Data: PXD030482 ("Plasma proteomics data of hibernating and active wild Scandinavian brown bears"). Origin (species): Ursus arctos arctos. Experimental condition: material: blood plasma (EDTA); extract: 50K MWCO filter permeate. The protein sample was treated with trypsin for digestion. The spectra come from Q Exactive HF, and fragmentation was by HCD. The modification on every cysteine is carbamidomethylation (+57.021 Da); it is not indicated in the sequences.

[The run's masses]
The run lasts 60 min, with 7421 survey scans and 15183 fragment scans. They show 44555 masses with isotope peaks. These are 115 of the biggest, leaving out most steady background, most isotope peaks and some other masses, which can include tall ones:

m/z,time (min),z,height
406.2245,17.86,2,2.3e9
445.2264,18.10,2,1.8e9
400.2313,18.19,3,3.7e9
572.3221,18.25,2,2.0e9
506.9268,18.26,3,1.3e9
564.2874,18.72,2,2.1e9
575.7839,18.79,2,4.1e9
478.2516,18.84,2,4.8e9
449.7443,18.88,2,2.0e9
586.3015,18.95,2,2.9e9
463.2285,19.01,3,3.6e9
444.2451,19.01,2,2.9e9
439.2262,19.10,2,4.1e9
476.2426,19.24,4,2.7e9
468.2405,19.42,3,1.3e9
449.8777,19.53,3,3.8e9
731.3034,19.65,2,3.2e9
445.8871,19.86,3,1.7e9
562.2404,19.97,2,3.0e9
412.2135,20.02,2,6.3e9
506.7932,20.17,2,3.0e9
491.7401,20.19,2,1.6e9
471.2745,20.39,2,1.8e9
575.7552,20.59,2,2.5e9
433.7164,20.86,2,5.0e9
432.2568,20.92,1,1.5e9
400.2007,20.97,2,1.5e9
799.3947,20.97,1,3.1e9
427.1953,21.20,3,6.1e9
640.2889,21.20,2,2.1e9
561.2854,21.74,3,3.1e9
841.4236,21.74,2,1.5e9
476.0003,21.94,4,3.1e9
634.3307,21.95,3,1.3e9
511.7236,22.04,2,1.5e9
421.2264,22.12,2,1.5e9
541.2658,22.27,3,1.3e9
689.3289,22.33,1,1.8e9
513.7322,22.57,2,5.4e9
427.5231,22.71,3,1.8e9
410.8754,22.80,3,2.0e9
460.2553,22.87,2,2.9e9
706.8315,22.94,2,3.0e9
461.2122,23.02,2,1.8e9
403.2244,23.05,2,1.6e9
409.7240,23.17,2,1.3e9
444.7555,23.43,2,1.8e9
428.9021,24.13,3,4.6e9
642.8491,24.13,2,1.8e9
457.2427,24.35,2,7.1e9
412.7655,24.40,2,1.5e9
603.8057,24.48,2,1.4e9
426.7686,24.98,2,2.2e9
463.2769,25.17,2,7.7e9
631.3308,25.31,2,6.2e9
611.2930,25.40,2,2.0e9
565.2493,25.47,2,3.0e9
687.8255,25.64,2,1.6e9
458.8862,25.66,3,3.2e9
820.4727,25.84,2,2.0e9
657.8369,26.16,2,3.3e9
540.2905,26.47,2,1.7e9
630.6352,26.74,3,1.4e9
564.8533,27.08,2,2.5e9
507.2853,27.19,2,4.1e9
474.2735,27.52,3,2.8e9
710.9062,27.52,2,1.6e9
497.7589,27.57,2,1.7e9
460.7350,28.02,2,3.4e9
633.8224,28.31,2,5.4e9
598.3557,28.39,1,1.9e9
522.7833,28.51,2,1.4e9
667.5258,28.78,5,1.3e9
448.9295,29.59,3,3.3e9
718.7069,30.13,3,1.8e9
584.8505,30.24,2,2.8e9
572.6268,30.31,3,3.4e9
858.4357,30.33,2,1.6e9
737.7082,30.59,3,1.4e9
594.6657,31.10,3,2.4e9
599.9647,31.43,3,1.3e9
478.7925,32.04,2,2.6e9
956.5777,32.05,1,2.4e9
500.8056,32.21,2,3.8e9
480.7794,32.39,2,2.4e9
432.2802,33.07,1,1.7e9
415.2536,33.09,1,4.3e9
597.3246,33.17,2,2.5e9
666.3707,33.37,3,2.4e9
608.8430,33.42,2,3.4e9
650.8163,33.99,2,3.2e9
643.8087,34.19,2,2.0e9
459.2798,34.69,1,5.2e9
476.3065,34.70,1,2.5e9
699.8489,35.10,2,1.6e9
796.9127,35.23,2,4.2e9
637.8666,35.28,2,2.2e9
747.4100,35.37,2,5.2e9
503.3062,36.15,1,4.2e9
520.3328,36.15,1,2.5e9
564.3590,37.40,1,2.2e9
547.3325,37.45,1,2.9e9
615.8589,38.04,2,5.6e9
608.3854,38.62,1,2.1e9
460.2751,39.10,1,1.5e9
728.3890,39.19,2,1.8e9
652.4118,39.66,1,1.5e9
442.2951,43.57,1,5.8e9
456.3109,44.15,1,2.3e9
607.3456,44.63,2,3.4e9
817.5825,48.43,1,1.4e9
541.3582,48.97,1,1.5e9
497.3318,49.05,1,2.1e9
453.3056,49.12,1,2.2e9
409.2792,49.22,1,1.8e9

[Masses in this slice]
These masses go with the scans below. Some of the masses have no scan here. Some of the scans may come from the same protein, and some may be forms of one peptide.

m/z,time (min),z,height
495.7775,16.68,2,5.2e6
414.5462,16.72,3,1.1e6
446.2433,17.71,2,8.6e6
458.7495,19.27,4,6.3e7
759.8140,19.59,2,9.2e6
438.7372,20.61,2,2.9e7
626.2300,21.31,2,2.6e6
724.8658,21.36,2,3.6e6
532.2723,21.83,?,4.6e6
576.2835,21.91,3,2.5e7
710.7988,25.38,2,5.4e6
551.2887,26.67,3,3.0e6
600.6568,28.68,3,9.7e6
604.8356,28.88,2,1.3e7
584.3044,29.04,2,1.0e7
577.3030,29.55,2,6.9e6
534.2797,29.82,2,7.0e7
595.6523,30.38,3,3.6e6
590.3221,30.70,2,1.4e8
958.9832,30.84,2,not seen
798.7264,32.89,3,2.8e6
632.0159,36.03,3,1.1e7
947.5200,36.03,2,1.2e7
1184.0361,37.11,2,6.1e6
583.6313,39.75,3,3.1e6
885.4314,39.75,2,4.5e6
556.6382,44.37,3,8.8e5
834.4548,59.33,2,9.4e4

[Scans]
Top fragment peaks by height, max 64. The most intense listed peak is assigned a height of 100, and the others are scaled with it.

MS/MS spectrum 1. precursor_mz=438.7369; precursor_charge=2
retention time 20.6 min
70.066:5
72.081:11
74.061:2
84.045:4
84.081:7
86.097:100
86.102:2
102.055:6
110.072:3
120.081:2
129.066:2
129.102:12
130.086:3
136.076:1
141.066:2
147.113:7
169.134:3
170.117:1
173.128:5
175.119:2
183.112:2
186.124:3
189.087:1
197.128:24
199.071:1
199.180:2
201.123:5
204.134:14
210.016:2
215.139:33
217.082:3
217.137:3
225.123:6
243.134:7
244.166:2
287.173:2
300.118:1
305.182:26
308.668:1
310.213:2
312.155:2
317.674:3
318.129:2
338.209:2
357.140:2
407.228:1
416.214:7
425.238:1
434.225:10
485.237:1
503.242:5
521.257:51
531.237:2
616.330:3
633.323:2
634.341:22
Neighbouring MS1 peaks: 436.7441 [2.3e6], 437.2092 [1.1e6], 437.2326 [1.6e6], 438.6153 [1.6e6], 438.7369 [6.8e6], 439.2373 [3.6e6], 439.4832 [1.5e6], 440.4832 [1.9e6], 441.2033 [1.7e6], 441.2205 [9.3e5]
Ions assigned:
  86.097 immonium L/I
  521.257 y5
  215.139 a2
  305.182 y3
  634.341 y6
  204.134 y2
  129.102 y1-H2O
  434.225 y4
  84.081 immonium K-NH3
  243.134 b2
  416.214 y4-H2O
  147.113 y1
  102.055 a1
  225.123 b2-H2O
  201.123 internal LS
  173.128 internal LS-CO
  503.242 y5-H2O
  84.045 immonium E-H2O
  217.082 internal SE
  186.124 y2-H2O
  616.330 y6-H2O
  130.086 y1-NH3
  317.674 y6++
  338.209 b3-H2O
  287.173 y3-H2O
  74.061 immonium T
  183.112 internal LS-H2O
  318.129 internal SET
  199.071 internal SE-H2O
  300.118 internal SET-H2O
  308.668 y6-H2O++
  425.238 b4-H2O
  189.087 internal SE-CO
Best candidate: ELLSETGK
P(correct): 99%

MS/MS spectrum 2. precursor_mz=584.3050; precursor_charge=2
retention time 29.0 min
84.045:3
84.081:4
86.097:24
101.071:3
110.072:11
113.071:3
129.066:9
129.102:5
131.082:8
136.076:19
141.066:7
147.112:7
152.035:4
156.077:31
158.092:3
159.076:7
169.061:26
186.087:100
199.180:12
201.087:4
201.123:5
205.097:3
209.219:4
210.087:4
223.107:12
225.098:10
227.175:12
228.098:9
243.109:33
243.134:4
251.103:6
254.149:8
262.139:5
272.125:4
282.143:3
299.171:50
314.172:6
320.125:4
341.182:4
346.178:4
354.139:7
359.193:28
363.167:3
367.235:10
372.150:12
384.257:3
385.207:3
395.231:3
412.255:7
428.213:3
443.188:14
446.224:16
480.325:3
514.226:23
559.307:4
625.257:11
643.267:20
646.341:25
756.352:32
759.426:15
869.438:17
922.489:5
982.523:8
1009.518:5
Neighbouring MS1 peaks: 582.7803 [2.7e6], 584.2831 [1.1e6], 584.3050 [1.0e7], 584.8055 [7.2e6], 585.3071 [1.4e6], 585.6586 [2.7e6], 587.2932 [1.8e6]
Ions assigned:
  186.087 b2
  299.171 b3
  243.109 y2
  756.352 y7
  156.077 y1
  169.061 b2-NH3
  86.097 immonium L/I
  514.226 y5
  643.267 y6
  869.438 y8
  443.188 y4
  227.175 internal LL
  199.180 internal LL-CO
  372.150 y3
  625.257 y6-H2O
  110.072 immonium H
  225.098 y2-H2O
  982.523 y9
  412.255 b4
  354.139 y3-H2O
  314.172 internal LEA
  201.087 internal EA
  272.125 internal EAA
  243.134 internal LE
  385.207 internal LEAA
  101.071 immonium Q
  84.045 immonium E-H2O
  158.092 a2
  282.143 b3-NH3
  395.231 b4-NH3
Best candidate: GQLLLEAAESH
P(correct): 99%

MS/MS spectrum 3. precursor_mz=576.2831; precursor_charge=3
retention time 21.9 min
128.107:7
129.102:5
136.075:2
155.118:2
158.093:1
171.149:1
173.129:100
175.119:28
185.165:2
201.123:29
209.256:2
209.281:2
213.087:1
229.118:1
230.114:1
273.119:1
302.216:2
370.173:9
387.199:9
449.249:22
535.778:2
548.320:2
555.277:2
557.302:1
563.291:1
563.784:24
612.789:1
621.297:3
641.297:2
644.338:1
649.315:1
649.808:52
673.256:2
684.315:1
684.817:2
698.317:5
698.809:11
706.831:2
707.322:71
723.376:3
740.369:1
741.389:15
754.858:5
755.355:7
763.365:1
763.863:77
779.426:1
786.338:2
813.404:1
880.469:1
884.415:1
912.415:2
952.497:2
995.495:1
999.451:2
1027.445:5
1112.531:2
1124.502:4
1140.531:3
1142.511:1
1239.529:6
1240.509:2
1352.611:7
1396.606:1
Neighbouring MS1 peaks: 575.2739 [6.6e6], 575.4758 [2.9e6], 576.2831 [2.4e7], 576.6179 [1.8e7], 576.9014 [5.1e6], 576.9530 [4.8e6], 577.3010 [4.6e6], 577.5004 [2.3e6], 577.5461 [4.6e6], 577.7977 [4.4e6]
Ions assigned:
  173.129 a2
  763.863 y14++
  707.322 y13++
  649.808 y12++
  201.123 b2
  175.119 y1
  563.784 y10++
  449.249 y8++
  741.389 y7
  698.809 y13-NH3++
  387.199 y3
  370.173 y3-NH3
  755.355 y14-NH3++
  698.317 y13-H2O++
  754.858 y14-H2O++
  723.376 y7-H2O
  621.297 y11++
  641.297 y12-NH3++
  557.302 y5
  644.338 y6
  880.469 y8-NH3
  158.093 y1-NH3
  229.118 internal ID
  213.087 internal PD
  273.119 y2-NH3
  995.495 y9-NH3
  1396.606 y13-NH3
  813.404 y15++
  612.789 y11-NH3++
Best candidate: TVIDGDNDRPSGIPDR
P(correct): 75%
Also possible: other (prob. 25%)

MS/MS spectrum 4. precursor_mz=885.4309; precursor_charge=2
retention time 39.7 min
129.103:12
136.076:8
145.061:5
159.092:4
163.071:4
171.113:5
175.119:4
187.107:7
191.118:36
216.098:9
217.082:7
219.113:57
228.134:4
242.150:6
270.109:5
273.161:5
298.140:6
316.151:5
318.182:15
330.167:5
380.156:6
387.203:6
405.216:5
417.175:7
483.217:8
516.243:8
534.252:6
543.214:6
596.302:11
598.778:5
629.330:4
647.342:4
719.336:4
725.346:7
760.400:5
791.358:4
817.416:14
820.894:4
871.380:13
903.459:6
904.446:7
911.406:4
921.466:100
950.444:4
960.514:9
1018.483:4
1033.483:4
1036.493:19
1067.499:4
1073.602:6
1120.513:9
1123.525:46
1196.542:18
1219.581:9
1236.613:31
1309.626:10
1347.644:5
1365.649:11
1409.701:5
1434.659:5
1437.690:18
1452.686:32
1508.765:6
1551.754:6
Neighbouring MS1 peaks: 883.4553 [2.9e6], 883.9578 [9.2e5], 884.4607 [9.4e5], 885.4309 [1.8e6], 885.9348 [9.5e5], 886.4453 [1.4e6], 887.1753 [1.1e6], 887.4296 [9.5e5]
Ions assigned:
  921.466 y9
  219.113 b2
  1123.525 y11
  191.118 a2
  1452.686 y14
  1236.613 y12
  1036.493 y10
  1196.542 b11
  1437.690 b13
  318.182 b3
  1365.649 y13
  1309.626 b12
  1219.581 y12-NH3
  216.098 y3-H2O
  516.243 b5-H2O
  725.346 y7
  904.446 y9-NH3
  217.082 internal SE
  187.107 internal VS
  298.140 internal VSE-H2O
  242.150 internal LQ
  534.252 b5
  903.459 y9-H2O
  1551.754 y15
  387.203 b4-H2O
  1409.701 a13
  1347.644 y13-H2O
  171.113 internal VA
  330.167 internal SEL
  405.216 b4
  316.151 internal VSE
  145.061 y2-H2O
  228.134 internal QV
  647.342 b6
  1018.483 y10-H2O
  629.330 b6-H2O
  163.071 y2
Best candidate: AFVSELSDPVELQVAGS with a sodium ion in place of a proton (+21.982 Da) (unlocalised)
P(correct): 90%

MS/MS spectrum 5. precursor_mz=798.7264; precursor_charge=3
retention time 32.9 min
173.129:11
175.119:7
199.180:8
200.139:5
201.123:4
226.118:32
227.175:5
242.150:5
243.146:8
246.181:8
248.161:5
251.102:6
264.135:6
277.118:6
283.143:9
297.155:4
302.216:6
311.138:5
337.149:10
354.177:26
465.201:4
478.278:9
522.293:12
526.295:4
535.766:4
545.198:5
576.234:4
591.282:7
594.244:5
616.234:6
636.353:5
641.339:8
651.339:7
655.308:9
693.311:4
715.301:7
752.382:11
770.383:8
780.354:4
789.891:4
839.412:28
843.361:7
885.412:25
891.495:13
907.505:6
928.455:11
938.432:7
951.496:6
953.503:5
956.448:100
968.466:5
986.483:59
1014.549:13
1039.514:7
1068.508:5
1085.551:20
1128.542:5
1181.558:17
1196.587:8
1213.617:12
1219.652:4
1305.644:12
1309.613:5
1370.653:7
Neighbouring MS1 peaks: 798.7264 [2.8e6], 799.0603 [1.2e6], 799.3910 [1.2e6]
Ions assigned:
  956.448 b8
  986.483 y8
  226.118 internal PQ
  839.412 y7
  354.177 internal PQQ
  885.412 b7
  1085.551 y9
  1181.558 b10
  1213.617 y10
  522.293 y4
  928.455 a8
  752.382 y6
  655.308 b11++
  478.278 b4
  1196.587 y10-NH3
  246.181 y2
  770.383 b6
  641.339 b5
  651.339 y5
  938.432 b8-H2O
  591.282 b10++
  277.118 internal EF
  242.150 b2
  545.198 internal HYED
  968.466 y8-H2O
  1309.613 b11
  465.201 internal FSTE
  297.155 internal APQ
Best candidate: IQVHYEDAPQQVFSTEFEVK
P(correct): 99%

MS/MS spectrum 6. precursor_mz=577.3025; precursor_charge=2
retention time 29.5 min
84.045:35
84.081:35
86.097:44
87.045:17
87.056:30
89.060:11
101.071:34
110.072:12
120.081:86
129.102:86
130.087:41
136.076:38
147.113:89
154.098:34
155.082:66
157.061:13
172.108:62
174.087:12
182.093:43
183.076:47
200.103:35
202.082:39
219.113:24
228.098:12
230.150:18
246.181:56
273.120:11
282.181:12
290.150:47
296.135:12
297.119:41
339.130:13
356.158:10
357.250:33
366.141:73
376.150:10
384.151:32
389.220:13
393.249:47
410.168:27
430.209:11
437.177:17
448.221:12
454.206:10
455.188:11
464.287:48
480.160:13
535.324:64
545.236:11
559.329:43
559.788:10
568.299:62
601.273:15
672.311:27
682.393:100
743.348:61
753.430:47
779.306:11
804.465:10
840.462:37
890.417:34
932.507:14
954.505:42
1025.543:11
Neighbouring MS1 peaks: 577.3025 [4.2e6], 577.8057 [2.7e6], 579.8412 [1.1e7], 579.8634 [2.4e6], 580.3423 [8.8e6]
Ions assigned:
  682.393 y6
  147.113 y1
  129.102 y1-H2O
  120.081 immonium F
  535.324 y5
  568.299 p-H2O++
  172.108 a2
  743.348 b8-H2O
  246.181 y2
  464.287 y4
  290.150 internal AFA
  393.249 y3
  183.076 b2-NH3
  753.430 y7
  182.093 b2-H2O
  954.505 y9
  297.119 b3-NH3
  130.087 y1-NH3
  202.082 internal NS
  840.462 y8
  200.103 b2
  84.081 immonium K-NH3
  84.045 immonium Q-NH3
  890.417 b9-H2O
  101.071 a1
  384.151 b4-NH3
  87.056 immonium N
  672.311 b7-H2O
  219.113 internal AF
  601.273 b6-H2O
  389.220 internal AAFV
  296.135 b3-H2O
  174.087 internal NS-CO
  1025.543 y10
  273.120 internal ANS
  455.188 b5-NH3
  454.206 b5-H2O
Best candidate: QANSAFAAFVK
P(correct): 99%

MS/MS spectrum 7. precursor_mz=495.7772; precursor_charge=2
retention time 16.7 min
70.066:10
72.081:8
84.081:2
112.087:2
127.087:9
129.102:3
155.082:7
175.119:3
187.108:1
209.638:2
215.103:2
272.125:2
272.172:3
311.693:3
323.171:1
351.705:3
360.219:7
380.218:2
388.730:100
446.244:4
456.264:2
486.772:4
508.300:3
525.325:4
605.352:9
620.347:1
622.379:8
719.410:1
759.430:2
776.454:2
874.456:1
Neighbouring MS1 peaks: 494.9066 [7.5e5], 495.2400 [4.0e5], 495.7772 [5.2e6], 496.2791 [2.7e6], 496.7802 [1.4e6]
Ions assigned:
  388.730 y7++
  70.066 immonium P
  127.087 internal GP-CO
  605.352 y5-NH3
  72.081 immonium V
  622.379 y5
  155.082 internal GP
  360.219 y6++
  446.244 y8++
  525.325 y4
  486.772 p-H2O++
  175.119 y1
  508.300 y4-NH3
  311.693 y5++
  351.705 y6-NH3++
  272.172 y2
  380.218 y7-NH3++
  776.454 y7
  759.430 y7-NH3
  215.103 b2
  272.125 b3
  112.087 immonium R-NH3
  187.108 a2
  874.456 y8-NH3
Best candidate: VDGPPPRPR
P(correct): 99%

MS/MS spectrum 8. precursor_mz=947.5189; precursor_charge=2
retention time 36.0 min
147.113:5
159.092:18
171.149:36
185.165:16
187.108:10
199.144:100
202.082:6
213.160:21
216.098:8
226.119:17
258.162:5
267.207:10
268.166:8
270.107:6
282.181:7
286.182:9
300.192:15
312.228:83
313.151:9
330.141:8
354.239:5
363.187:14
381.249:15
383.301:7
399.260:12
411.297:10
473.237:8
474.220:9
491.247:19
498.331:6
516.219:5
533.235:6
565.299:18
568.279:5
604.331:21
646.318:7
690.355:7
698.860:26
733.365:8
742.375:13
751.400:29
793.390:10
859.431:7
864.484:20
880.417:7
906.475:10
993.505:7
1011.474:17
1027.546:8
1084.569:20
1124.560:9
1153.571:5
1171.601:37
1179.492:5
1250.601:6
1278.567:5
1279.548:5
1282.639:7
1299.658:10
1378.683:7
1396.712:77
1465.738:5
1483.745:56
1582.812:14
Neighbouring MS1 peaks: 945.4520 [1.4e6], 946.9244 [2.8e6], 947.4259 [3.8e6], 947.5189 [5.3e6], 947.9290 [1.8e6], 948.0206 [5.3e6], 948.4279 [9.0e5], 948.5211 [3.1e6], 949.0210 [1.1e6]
Ions assigned:
  199.144 b2
  312.228 b3
  1396.712 y12
  1483.745 y13
  1171.601 y10
  171.149 a2
  751.400 y6
  698.860 y12++
  604.331 y5
  213.160 internal VL
  864.484 y7
  1084.569 y9
  491.247 y4
  226.119 internal PQ
  185.165 internal VL-CO
  300.192 internal LVS
  1582.812 y14
  363.187 y3
  742.375 y13++
  399.260 internal VLVS
  411.297 b4
  187.108 internal VS
  1299.658 y11
  474.220 y4-NH3
  313.151 internal SPQ
  1027.546 y8
  216.098 internal QS
  733.365 y13-H2O++
  473.237 y4-H2O
  383.301 a4
  646.318 internal PQSGYL
  1282.639 y11-NH3
  282.181 internal LVS-H2O
  533.235 internal PQSGY
  498.331 b5
  147.113 y1
  1465.738 y13-H2O
Best candidate: VVLVSPQSGYLFIQTDK
P(correct): 99%

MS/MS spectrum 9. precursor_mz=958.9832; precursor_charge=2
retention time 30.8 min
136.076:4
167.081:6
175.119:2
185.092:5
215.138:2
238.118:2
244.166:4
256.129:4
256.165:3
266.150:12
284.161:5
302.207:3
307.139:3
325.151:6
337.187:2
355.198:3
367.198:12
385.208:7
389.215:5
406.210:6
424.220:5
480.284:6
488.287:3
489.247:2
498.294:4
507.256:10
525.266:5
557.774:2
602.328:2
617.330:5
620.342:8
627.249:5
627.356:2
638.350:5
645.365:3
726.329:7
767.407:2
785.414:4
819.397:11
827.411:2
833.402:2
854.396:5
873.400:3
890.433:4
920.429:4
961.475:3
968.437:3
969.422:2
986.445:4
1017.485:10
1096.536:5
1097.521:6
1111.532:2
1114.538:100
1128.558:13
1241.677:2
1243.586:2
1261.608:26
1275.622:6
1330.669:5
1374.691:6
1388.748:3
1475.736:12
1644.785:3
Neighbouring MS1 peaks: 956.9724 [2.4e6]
Ions assigned:
  1114.538 y11
  1261.608 y12
  266.150 internal PSV-H2O
  1475.736 y14
  1017.485 y10
  385.208 internal PSVT
  1374.691 y13
  1097.521 y11-NH3
  167.081 internal PS-H2O
  325.151 b4-H2O
  424.220 b5-H2O
  1096.536 y11-H2O
  185.092 internal PS
  284.161 internal PSV
  389.215 y4
  617.330 y6
  525.266 b6-H2O
  638.350 b7-H2O
  498.294 internal PSVTL
  920.429 y9
  256.129 b3
  785.414 b8-H2O
  645.365 internal PSVTLF
  488.287 y5
  355.198 internal APSV
  238.118 b3-H2O
  557.774 y11++
  833.402 y8
  215.138 internal TL
  1243.586 y12-H2O
Best candidate: SAPSVTLFPPSSEEVGANK
P(correct): 75%
Also possible: other (prob. 25%)

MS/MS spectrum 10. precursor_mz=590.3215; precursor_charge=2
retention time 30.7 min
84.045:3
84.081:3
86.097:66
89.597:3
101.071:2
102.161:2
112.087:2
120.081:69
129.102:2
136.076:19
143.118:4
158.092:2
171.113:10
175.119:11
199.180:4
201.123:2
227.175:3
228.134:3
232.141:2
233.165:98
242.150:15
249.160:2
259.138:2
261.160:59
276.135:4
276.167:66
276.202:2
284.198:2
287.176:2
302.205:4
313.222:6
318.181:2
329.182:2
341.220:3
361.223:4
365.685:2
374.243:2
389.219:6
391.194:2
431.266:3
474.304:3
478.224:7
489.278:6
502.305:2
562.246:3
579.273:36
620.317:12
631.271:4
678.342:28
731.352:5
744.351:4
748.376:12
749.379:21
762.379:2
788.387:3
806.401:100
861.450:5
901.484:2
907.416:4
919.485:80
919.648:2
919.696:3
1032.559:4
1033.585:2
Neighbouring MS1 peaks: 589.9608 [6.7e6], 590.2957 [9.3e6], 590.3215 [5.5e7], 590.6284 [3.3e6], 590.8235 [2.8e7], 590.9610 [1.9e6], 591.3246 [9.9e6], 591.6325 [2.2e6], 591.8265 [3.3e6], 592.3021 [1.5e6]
Ions assigned:
  806.401 y8
  233.165 a2
  919.485 y9
  120.081 immonium F
  86.097 immonium L/I
  276.167 y2
  261.160 b2
  579.273 y5
  678.342 y6
  749.379 y7
  242.150 internal LGA
  175.119 y1
  171.113 internal LG
  478.224 y4
  199.180 internal LL-CO
  1032.559 y10
  143.118 internal LG-CO
  227.175 internal LL
  562.246 y5-NH3
  228.134 internal GAV
  788.387 y8-H2O
  341.220 internal LGAV
  431.266 b4
  259.138 y2-NH3
  502.305 b5
  158.092 y1-NH3
  284.198 internal LLG
  329.182 internal GAVT
  391.194 y3
  112.087 immonium R-NH3
  201.123 internal VT
  374.243 b3
Best candidate: FLLGAVTSDTR
P(correct): 99%

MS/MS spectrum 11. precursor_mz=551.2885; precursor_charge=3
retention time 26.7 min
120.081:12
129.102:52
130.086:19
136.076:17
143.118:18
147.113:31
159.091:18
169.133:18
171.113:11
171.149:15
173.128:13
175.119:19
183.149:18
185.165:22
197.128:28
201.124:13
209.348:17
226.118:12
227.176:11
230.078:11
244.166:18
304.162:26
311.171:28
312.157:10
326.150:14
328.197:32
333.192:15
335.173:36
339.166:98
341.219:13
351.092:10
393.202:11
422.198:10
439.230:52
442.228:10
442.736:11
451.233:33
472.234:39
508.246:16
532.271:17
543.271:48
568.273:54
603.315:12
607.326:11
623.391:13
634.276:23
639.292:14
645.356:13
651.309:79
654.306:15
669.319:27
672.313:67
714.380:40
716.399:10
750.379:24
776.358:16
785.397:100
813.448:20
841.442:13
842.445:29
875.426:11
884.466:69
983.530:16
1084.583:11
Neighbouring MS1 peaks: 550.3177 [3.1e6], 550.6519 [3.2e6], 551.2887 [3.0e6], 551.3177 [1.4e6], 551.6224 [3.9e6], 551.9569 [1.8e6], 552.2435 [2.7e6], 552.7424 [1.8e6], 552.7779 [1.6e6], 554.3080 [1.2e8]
Ions assigned:
  785.397 y7
  651.309 b6-H2O
  884.466 y8
  672.313 y6
  568.273 b5
  439.230 b4
  129.102 y1-H2O
  543.271 y5
  472.234 y4
  335.173 y3
  451.233 internal LEAH
  147.113 y1
  197.128 b2
  311.171 b3
  669.319 b6
  750.379 b7-H2O
  130.086 y1-NH3
  169.133 a2
  983.530 y9
  654.306 y6-H2O
  201.124 internal TV
  173.128 internal TV-CO
  1084.583 y10
  442.736 y8++
  393.202 y7++
Best candidate: [Delta:H(2)C(2)]-LGNQETVVLEAHGMK
P(correct): 90%

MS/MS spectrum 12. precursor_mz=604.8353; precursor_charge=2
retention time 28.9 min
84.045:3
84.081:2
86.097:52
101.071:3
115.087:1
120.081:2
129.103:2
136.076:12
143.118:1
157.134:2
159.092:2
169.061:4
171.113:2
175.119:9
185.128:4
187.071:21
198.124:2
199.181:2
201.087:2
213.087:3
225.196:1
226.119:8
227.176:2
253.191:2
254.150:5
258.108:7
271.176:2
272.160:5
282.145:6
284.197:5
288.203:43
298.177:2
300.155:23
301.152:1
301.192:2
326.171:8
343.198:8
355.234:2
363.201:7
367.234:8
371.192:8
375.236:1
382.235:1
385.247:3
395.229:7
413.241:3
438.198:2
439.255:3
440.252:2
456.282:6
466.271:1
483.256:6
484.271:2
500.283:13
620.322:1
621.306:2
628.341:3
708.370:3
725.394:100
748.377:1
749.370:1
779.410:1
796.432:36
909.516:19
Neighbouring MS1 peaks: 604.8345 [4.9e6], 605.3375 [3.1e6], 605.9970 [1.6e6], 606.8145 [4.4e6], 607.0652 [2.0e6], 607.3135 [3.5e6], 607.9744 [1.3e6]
Ions assigned:
  725.394 y6
  86.097 immonium L/I
  288.203 y2
  796.432 y7
  300.155 b3
  187.071 b2
  909.516 y8
  500.283 y4
  175.119 y1
  226.119 internal PQ
  326.171 internal PDL
  363.201 y6++
  395.229 b4-H2O
  483.256 y4-NH3
  282.145 b3-H2O
  284.197 internal GLL
  272.160 a3
  169.061 b2-H2O
  185.128 internal LA
  101.071 immonium Q
  708.370 y6-NH3
  385.247 a4
  213.087 internal PD
  84.045 immonium E-H2O
  413.241 b4
  628.341 y5
  227.176 internal LL
  199.181 internal LL-CO
  355.234 internal GLLA
  171.113 internal GL
  438.198 internal PQPD
  271.176 y2-NH3
  157.134 internal LA-CO
  198.124 internal PQ-CO
  143.118 internal GL-CO
  779.410 y7-NH3
  466.271 b5-H2O
Best candidate: EGLLAPQPDLR
P(correct): 99%

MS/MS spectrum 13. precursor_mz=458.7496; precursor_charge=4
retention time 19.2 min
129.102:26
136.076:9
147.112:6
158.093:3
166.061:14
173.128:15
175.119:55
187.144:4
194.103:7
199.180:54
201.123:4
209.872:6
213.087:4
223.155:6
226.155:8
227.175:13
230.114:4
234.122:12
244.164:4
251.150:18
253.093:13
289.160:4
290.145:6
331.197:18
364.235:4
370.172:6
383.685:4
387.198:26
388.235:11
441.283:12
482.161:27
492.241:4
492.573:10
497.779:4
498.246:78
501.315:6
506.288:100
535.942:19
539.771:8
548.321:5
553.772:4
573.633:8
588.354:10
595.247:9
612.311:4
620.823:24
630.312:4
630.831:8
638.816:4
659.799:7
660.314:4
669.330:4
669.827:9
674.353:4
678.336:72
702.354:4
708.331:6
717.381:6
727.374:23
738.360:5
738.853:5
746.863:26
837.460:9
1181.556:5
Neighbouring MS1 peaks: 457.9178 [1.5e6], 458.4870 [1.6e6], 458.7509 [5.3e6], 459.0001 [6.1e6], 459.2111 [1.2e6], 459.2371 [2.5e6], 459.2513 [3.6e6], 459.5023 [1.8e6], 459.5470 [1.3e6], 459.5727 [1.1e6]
Ions assigned:
  506.288 y9++
  498.246 y13+++
  678.336 y12++
  175.119 y1
  199.180 a2
  482.161 internal HDND
  387.198 y3
  746.863 y13++
  620.823 y11++
  727.374 y7
  535.942 y14+++
  251.150 internal IH
  253.093 internal HD
  227.175 b2
  669.827 y12-NH3++
  573.633 y15+++
  194.103 y3++
  370.172 y3-NH3
  290.145 y2
  223.155 internal IH-CO
  213.087 internal PD
  669.330 y12-H2O++
  612.311 y6-H2O
  364.235 internal LIH
  497.779 y9-NH3++
  158.093 y1-NH3
Best candidate: LLIHDNDKRPSGVPDR
P(correct): 75%
Also possible: other (prob. 25%)

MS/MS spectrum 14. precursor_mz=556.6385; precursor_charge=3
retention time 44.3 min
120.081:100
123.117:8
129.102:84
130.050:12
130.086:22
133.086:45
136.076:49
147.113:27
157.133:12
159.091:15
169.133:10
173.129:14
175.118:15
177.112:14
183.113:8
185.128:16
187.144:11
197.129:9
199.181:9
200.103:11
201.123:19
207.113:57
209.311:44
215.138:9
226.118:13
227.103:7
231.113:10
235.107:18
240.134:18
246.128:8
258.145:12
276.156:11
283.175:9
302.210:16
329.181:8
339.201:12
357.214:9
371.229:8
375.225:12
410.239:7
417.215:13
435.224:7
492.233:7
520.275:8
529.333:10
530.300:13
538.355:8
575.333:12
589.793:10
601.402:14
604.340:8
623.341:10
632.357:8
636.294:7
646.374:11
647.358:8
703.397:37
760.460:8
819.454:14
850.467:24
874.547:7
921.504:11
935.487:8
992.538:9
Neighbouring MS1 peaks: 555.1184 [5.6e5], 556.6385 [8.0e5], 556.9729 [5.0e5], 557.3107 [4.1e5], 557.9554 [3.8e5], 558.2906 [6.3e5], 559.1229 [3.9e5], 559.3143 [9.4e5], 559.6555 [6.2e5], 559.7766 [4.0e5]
Ions assigned:
  120.081 immonium F
  129.102 y1-H2O
  207.113 a2
  703.397 y7
  147.113 y1
  850.467 y8
  130.086 y1-NH3
  235.107 b2
  417.215 b4-H2O
  530.300 b5-H2O
  258.145 y2-H2O
  375.225 y3
  575.333 y5
  921.504 y9
  276.156 y2
  646.374 y6
  992.538 y10
  357.214 y3-H2O
  371.229 internal ATVV
  329.181 internal GATV
  435.224 b4
Best candidate: SFVTIQAAFGATVVEK
P(correct): 99%

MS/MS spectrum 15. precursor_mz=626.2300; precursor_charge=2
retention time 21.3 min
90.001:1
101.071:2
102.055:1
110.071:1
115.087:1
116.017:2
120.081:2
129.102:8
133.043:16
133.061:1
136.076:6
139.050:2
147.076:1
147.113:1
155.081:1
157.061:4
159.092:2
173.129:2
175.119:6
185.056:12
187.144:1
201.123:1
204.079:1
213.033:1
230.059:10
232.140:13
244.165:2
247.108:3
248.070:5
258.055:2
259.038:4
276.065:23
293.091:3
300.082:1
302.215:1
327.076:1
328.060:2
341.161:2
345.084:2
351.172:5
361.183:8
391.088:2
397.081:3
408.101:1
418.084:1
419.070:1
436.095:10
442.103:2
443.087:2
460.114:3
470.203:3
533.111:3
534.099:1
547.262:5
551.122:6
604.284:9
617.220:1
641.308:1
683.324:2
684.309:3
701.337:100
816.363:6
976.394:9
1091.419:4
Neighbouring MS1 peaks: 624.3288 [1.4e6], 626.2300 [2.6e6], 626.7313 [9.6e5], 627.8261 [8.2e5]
Ions assigned:
  701.337 y6
  276.065 b2
  133.043 a1
  232.140 y2
  436.095 b3
  976.394 y8
  604.284 y5
  361.183 y3
  175.119 y1
  551.122 b4
  816.363 y7
  351.172 y6++
  547.262 y4
  248.070 a2
  1091.419 y9
  684.309 y6-NH3
  533.111 b4-H2O
  470.203 internal PGWE
  258.055 b2-H2O
  683.324 y6-H2O
  341.161 internal PGW
  159.092 immonium W
  102.055 immonium E
  155.081 internal PG
  408.101 a3
  418.084 b3-H2O
  617.220 p-H2O++
Best candidate: CDCDPGWEGR
P(correct): 99%

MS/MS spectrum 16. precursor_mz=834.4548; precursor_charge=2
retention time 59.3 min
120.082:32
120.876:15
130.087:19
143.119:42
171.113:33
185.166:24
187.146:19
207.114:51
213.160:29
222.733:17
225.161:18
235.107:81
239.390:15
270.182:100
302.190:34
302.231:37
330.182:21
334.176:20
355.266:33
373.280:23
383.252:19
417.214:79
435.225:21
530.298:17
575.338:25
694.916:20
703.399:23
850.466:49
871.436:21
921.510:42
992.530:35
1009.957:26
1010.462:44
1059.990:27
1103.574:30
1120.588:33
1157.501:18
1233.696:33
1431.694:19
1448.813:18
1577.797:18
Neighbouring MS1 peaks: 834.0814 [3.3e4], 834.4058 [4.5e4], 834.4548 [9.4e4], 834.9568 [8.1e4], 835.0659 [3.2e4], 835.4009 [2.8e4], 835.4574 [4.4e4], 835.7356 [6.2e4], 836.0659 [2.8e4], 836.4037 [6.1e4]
The same neutral mass as scan 14, at another charge, but 15 min later. Recurring here: scan 14's b2, b4, y5, y7, y8, y9 and y10.
Ions assigned:
  235.107 b2
  417.214 b4-H2O
  207.114 a2
  850.466 y8
  921.510 y9
  992.530 y10
  1120.588 y11
  1233.696 y12
  120.082 immonium F
  1103.574 y11-NH3
  575.338 y5
  703.399 y7
  435.225 b4
  334.176 b3
  130.087 y1-NH3
  530.298 b5-H2O
Best candidate: SFVTIQAAFGATVVEK
P(correct): 99%

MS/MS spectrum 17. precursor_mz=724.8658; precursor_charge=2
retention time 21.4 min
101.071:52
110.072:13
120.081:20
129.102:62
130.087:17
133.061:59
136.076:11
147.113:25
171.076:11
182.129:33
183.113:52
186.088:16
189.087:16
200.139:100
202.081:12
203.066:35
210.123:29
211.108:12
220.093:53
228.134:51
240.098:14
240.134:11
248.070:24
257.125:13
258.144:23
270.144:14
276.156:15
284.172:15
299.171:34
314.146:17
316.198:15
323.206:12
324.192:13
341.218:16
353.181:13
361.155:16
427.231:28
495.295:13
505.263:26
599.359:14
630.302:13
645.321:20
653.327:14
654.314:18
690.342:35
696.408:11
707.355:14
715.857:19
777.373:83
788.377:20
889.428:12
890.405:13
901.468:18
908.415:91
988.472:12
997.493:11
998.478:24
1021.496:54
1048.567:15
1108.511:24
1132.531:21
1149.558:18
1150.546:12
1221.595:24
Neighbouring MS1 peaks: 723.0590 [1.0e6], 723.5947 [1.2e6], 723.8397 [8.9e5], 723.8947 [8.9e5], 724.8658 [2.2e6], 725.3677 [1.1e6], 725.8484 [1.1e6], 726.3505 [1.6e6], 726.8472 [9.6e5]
Ions assigned:
  200.139 a2
  133.061 y1
  220.093 y2
  101.071 a1
  228.134 b2
  203.066 y2-NH3
  210.123 b2-H2O
  1221.595 y11
  998.478 b9-NH3
  1108.511 y10
  258.144 internal EK
  715.857 p-H2O++
  654.314 b6-NH3
  189.087 internal TS
  341.218 b3
  653.327 b6-H2O
  890.405 y8-NH3
  324.192 b3-NH3
  211.108 b2-NH3
  202.081 y2-H2O
  323.206 b3-H2O
  889.428 y8-H2O
  997.493 b9-H2O
  171.076 internal TS-H2O
  240.134 internal EK-H2O
Best candidate: QVLSNEKTDLTSN
P(correct): 90%

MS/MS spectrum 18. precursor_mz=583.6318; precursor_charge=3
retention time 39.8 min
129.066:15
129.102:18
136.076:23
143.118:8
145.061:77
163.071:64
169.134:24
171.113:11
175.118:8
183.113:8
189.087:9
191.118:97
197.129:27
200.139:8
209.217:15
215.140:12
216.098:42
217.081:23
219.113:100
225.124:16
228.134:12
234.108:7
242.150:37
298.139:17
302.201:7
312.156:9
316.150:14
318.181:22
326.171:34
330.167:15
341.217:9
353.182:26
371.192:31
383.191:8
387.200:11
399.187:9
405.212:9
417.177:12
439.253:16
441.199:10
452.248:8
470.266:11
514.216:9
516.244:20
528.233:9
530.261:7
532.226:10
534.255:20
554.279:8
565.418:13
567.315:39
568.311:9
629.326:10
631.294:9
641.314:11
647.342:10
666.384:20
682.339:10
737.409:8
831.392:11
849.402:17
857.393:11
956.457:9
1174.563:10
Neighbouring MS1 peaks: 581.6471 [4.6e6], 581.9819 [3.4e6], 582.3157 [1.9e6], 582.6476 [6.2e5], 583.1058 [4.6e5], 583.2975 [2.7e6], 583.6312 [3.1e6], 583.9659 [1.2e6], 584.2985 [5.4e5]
Ions assigned:
  219.113 b2
  191.118 a2
  145.061 y2-H2O
  163.071 y2
  216.098 y3-H2O
  567.315 internal PVELQ
  242.150 internal LQ
  326.171 internal PVE
  371.192 internal ELQ
  197.129 internal PV
  353.182 internal ELQ-H2O
  169.134 internal PV-CO
  217.081 internal SE
  318.181 b3
  534.255 b5
  666.384 internal PVELQV
  516.244 b5-H2O
  298.139 internal VSE-H2O
  849.402 b8
  439.253 internal PVEL
  330.167 internal SEL
  129.066 internal AG
  316.150 internal VSE
  228.134 internal QV
  387.200 b4-H2O
  831.392 b8-H2O
  171.113 internal VA
  647.342 b6
  441.199 internal DPVE
  629.326 b6-H2O
  1174.563 b11
  405.212 b4
  341.217 internal LQV
  312.156 internal DPV
  189.087 internal SE-CO
  399.187 internal SDPV
  143.118 internal VA-CO
  200.139 internal QV-CO
  234.108 y3
Best candidate: AFVSELSDPVELQVAGS as its M+1 isotope
P(correct): 99%

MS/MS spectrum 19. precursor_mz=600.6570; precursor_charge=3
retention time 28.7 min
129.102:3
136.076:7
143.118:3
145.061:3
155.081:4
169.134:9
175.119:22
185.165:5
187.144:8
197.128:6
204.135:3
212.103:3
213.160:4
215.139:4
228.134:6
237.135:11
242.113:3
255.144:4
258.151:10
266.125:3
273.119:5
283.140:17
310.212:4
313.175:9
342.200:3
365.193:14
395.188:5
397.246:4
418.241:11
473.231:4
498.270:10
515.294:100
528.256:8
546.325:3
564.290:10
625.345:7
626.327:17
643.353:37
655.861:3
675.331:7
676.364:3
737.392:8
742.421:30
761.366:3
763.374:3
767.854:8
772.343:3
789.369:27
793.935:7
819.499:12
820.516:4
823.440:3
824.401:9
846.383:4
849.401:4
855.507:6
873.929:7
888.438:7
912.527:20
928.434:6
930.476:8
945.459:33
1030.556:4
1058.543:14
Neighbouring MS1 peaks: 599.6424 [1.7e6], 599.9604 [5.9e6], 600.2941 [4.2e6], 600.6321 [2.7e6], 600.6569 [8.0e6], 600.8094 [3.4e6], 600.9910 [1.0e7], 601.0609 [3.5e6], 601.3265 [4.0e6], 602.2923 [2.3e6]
Ions assigned:
  515.294 y5
  643.353 y6
  945.459 b8
  742.421 y7
  789.369 b6
  175.119 y1
  912.527 y9
  283.140 internal QPG
  626.327 y6-NH3
  1058.543 b9
  365.193 b3
  237.135 b2
  418.241 y4
  258.151 y5++
  498.270 y5-NH3
  313.175 y6-H2O++
  528.256 b4
  675.331 b5
  625.345 y6-H2O
  136.076 immonium Y
  888.438 b7
  228.134 internal VQ
  928.434 b8-NH3
  855.507 y8
  395.188 b6++
  185.165 internal LV-CO
  473.231 b8++
  155.081 internal PG
  213.160 internal LV
  266.125 internal HQ
  145.061 internal GS
  242.113 internal PGS
  772.343 b6-NH3
Best candidate: VHQYFNVGLVQPGSVR
P(correct): 99%

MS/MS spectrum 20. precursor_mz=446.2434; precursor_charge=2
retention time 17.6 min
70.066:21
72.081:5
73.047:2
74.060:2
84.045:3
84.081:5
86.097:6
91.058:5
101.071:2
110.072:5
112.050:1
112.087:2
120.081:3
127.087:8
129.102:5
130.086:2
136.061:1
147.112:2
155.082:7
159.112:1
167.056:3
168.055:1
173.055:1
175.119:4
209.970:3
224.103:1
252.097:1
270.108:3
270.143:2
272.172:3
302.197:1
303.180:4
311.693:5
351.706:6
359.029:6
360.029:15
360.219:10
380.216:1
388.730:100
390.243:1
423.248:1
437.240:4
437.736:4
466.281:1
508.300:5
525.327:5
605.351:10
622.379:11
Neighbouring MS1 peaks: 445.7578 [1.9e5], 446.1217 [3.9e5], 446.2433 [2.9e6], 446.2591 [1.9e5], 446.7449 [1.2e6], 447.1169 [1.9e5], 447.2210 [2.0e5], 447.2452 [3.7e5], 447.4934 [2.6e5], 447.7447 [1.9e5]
Compared with scan 7, this peptide measures about 99.07 Da lighter. Shared peaks include scan 7's y1, y2, y4, y5, y5++, y6++ and y7++. Moved by the same mass: that scan's b3 to 173.055 (b2 here).
Ions assigned:
  388.730 y7++
  70.066 immonium P
  622.379 y5
  605.351 y5-NH3
  360.219 y6++
  127.087 internal GP-CO
  155.082 internal GP
  351.706 y6-NH3++
  311.693 y5++
  525.327 y4
  508.300 y4-NH3
  437.240 p-H2O++
  303.180 y5-NH3++
  175.119 y1
  437.736 p-NH3++
  272.172 y2
  270.108 b3
  112.087 immonium R-NH3
  380.216 y7-NH3++
  252.097 b3-H2O
  173.055 b2
Best candidate: DGPPPRPR
P(correct): 99%

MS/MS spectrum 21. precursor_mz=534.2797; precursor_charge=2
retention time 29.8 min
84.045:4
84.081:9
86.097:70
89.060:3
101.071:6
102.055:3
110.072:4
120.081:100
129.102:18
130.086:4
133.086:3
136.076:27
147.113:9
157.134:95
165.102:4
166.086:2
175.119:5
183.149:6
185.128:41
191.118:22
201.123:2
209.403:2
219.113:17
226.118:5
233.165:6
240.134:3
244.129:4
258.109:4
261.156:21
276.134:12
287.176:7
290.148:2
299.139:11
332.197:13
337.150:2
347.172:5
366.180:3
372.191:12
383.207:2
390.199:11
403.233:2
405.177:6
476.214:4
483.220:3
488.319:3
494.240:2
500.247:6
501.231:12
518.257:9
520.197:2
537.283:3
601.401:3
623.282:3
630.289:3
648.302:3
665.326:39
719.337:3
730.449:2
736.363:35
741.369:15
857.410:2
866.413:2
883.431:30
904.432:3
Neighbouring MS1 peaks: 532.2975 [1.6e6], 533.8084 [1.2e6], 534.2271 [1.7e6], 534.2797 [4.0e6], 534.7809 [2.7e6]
Ions assigned:
  120.081 immonium F
  157.134 a2
  86.097 immonium L/I
  185.128 b2
  665.326 y5
  736.363 y6
  883.431 y7
  191.118 internal FA-CO
  261.156 y2
  129.102 y1-H2O
  219.113 internal FA
  332.197 b3
  276.134 internal FQ
  501.231 y4-NH3
  372.191 y3-H2O
  390.199 y3
  518.257 y4
  84.081 immonium K-NH3
  147.113 y1
  500.247 y4-H2O
  101.071 immonium Q
  405.177 internal FQE
  347.172 internal AFQ
  258.109 internal QE
  130.086 y1-NH3
  84.045 immonium E-H2O
  244.129 y2-NH3
  476.214 internal AFQE
  366.180 internal FAF
  648.302 y5-NH3
  102.055 immonium E
  719.337 y6-NH3
  494.240 internal FAFQ
  403.233 b4
Best candidate: ALFAFQENK
P(correct): 99%

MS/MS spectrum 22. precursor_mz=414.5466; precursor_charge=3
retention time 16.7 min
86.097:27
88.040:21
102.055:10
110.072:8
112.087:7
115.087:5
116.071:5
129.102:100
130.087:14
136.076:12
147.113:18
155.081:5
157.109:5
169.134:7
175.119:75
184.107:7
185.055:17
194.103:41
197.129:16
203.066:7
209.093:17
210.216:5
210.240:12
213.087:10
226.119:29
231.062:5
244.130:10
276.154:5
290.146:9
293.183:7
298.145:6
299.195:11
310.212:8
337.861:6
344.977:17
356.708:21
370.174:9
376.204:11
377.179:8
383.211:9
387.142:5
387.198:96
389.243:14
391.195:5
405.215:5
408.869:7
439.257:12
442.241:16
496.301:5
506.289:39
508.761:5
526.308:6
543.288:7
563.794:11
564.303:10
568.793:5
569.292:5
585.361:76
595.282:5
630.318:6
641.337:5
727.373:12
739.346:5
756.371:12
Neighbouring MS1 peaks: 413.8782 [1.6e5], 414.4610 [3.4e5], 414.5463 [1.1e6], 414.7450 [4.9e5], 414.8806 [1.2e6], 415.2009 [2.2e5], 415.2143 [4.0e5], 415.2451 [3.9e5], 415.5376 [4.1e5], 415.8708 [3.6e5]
Ions assigned:
  129.102 a2
  387.198 y3
  175.119 y1
  194.103 y3++
  86.097 immonium L/I
  88.040 immonium D
  727.373 b7
  290.146 y2
  370.174 y3-NH3
  408.869 p-NH3+++
  112.087 immonium R-NH3
  157.109 y1-H2O
Best candidate: VGTLQNNQPDR
P(correct): 90%

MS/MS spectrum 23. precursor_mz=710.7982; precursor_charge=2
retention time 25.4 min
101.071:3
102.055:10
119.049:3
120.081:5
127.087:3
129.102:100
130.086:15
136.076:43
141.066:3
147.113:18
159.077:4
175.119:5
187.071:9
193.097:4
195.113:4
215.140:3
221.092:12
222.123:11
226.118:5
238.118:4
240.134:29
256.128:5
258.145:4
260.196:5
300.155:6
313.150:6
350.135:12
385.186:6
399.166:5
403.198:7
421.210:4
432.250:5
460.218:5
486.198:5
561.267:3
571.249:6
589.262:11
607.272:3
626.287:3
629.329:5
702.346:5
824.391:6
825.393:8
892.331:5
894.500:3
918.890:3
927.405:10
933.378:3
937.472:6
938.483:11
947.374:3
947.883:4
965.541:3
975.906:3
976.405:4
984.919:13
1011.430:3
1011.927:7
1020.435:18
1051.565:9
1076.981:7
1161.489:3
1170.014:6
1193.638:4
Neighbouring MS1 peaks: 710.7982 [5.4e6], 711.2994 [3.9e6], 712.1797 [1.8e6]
Ions assigned: nothing assigned
Best candidate: no confident match

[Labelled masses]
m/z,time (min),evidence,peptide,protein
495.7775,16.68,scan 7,VDGPPPRPR,A1BG
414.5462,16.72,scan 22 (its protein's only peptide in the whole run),VGTLQNNQPDR,PCGF1 (rests on one peptide)
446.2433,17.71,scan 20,DGPPPRPR,A1BG
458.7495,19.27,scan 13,LLIHDNDKRPSGVPDR (uncertain),-
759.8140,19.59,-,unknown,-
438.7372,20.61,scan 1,ELLSETGK,Complement C3 (A0A8M1FPW0)
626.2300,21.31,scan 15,CDCDPGWEGR,PROC
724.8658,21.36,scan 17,QVLSNEKTDLTSN,Complement C3 (A0A8M1FPW0)
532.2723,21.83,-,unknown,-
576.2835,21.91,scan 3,TVIDGDNDRPSGIPDR (uncertain),-
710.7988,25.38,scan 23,unknown,-
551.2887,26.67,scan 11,[Delta:H(2)C(2)]-LGNQETVVLEAHGMK,Complement C3 (A0A8M1FPW0)
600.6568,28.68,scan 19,VHQYFNVGLVQPGSVR,Complement C3 (A0A8M1FPW0)
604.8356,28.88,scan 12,EGLLAPQPDLR,LRG1
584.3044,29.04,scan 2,GQLLLEAAESH,LRG1
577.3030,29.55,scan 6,QANSAFAAFVK,Complement C3 (A0A8M1FPW0)
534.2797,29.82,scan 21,ALFAFQENK,C4BPB
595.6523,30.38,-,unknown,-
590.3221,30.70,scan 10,FLLGAVTSDTR,A1BG
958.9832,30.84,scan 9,SAPSVTLFPPSSEEVGANK (uncertain),-
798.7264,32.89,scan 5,IQVHYEDAPQQVFSTEFEVK,Complement C3 (A0A8M1FPW0)
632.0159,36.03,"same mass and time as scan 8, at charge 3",VVLVSPQSGYLFIQTDK,Complement C3 (A0A8M1FPW0)
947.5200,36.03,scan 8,VVLVSPQSGYLFIQTDK,Complement C3 (A0A8M1FPW0)
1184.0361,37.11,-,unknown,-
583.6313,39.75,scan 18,AFVSELSDPVELQVAGS as its M+1 isotope,A1BG
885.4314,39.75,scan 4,AFVSELSDPVELQVAGS with a sodium ion in place of a proton (+21.982 Da) (unlocalised),A1BG
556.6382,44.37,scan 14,SFVTIQAAFGATVVEK,Complement C3 (A0A8M1FPW0)
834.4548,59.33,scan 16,SFVTIQAAFGATVVEK,Complement C3 (A0A8M1FPW0)

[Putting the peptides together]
- Scans 1, 5, 6, 8, 11, 14, 16, 17 and 19: 8 peptides of Complement C3 (C3, A0A8M1FPW0, Ursus maritimus). These scans cover residues 37-51, 68-80, 96-136, 206-225, 1062-1072 and 1464-1479 of its 1663 residues.
- Scans 2 and 12: 2 peptides of Leucine rich alpha-2-glycoprotein 1 (LRG1, A0A452RY42, Ursus americanus). These scans cover residues 236-246 and 344-354 of its 354 residues.
- Scans 4, 7, 10, 18 and 20: 4 peptides of Alpha-1-B glycoprotein (A1BG, A0A452RZP9, Ursus americanus). These scans cover residues 141-151, 462-470 and 549-565 of its 565 residues.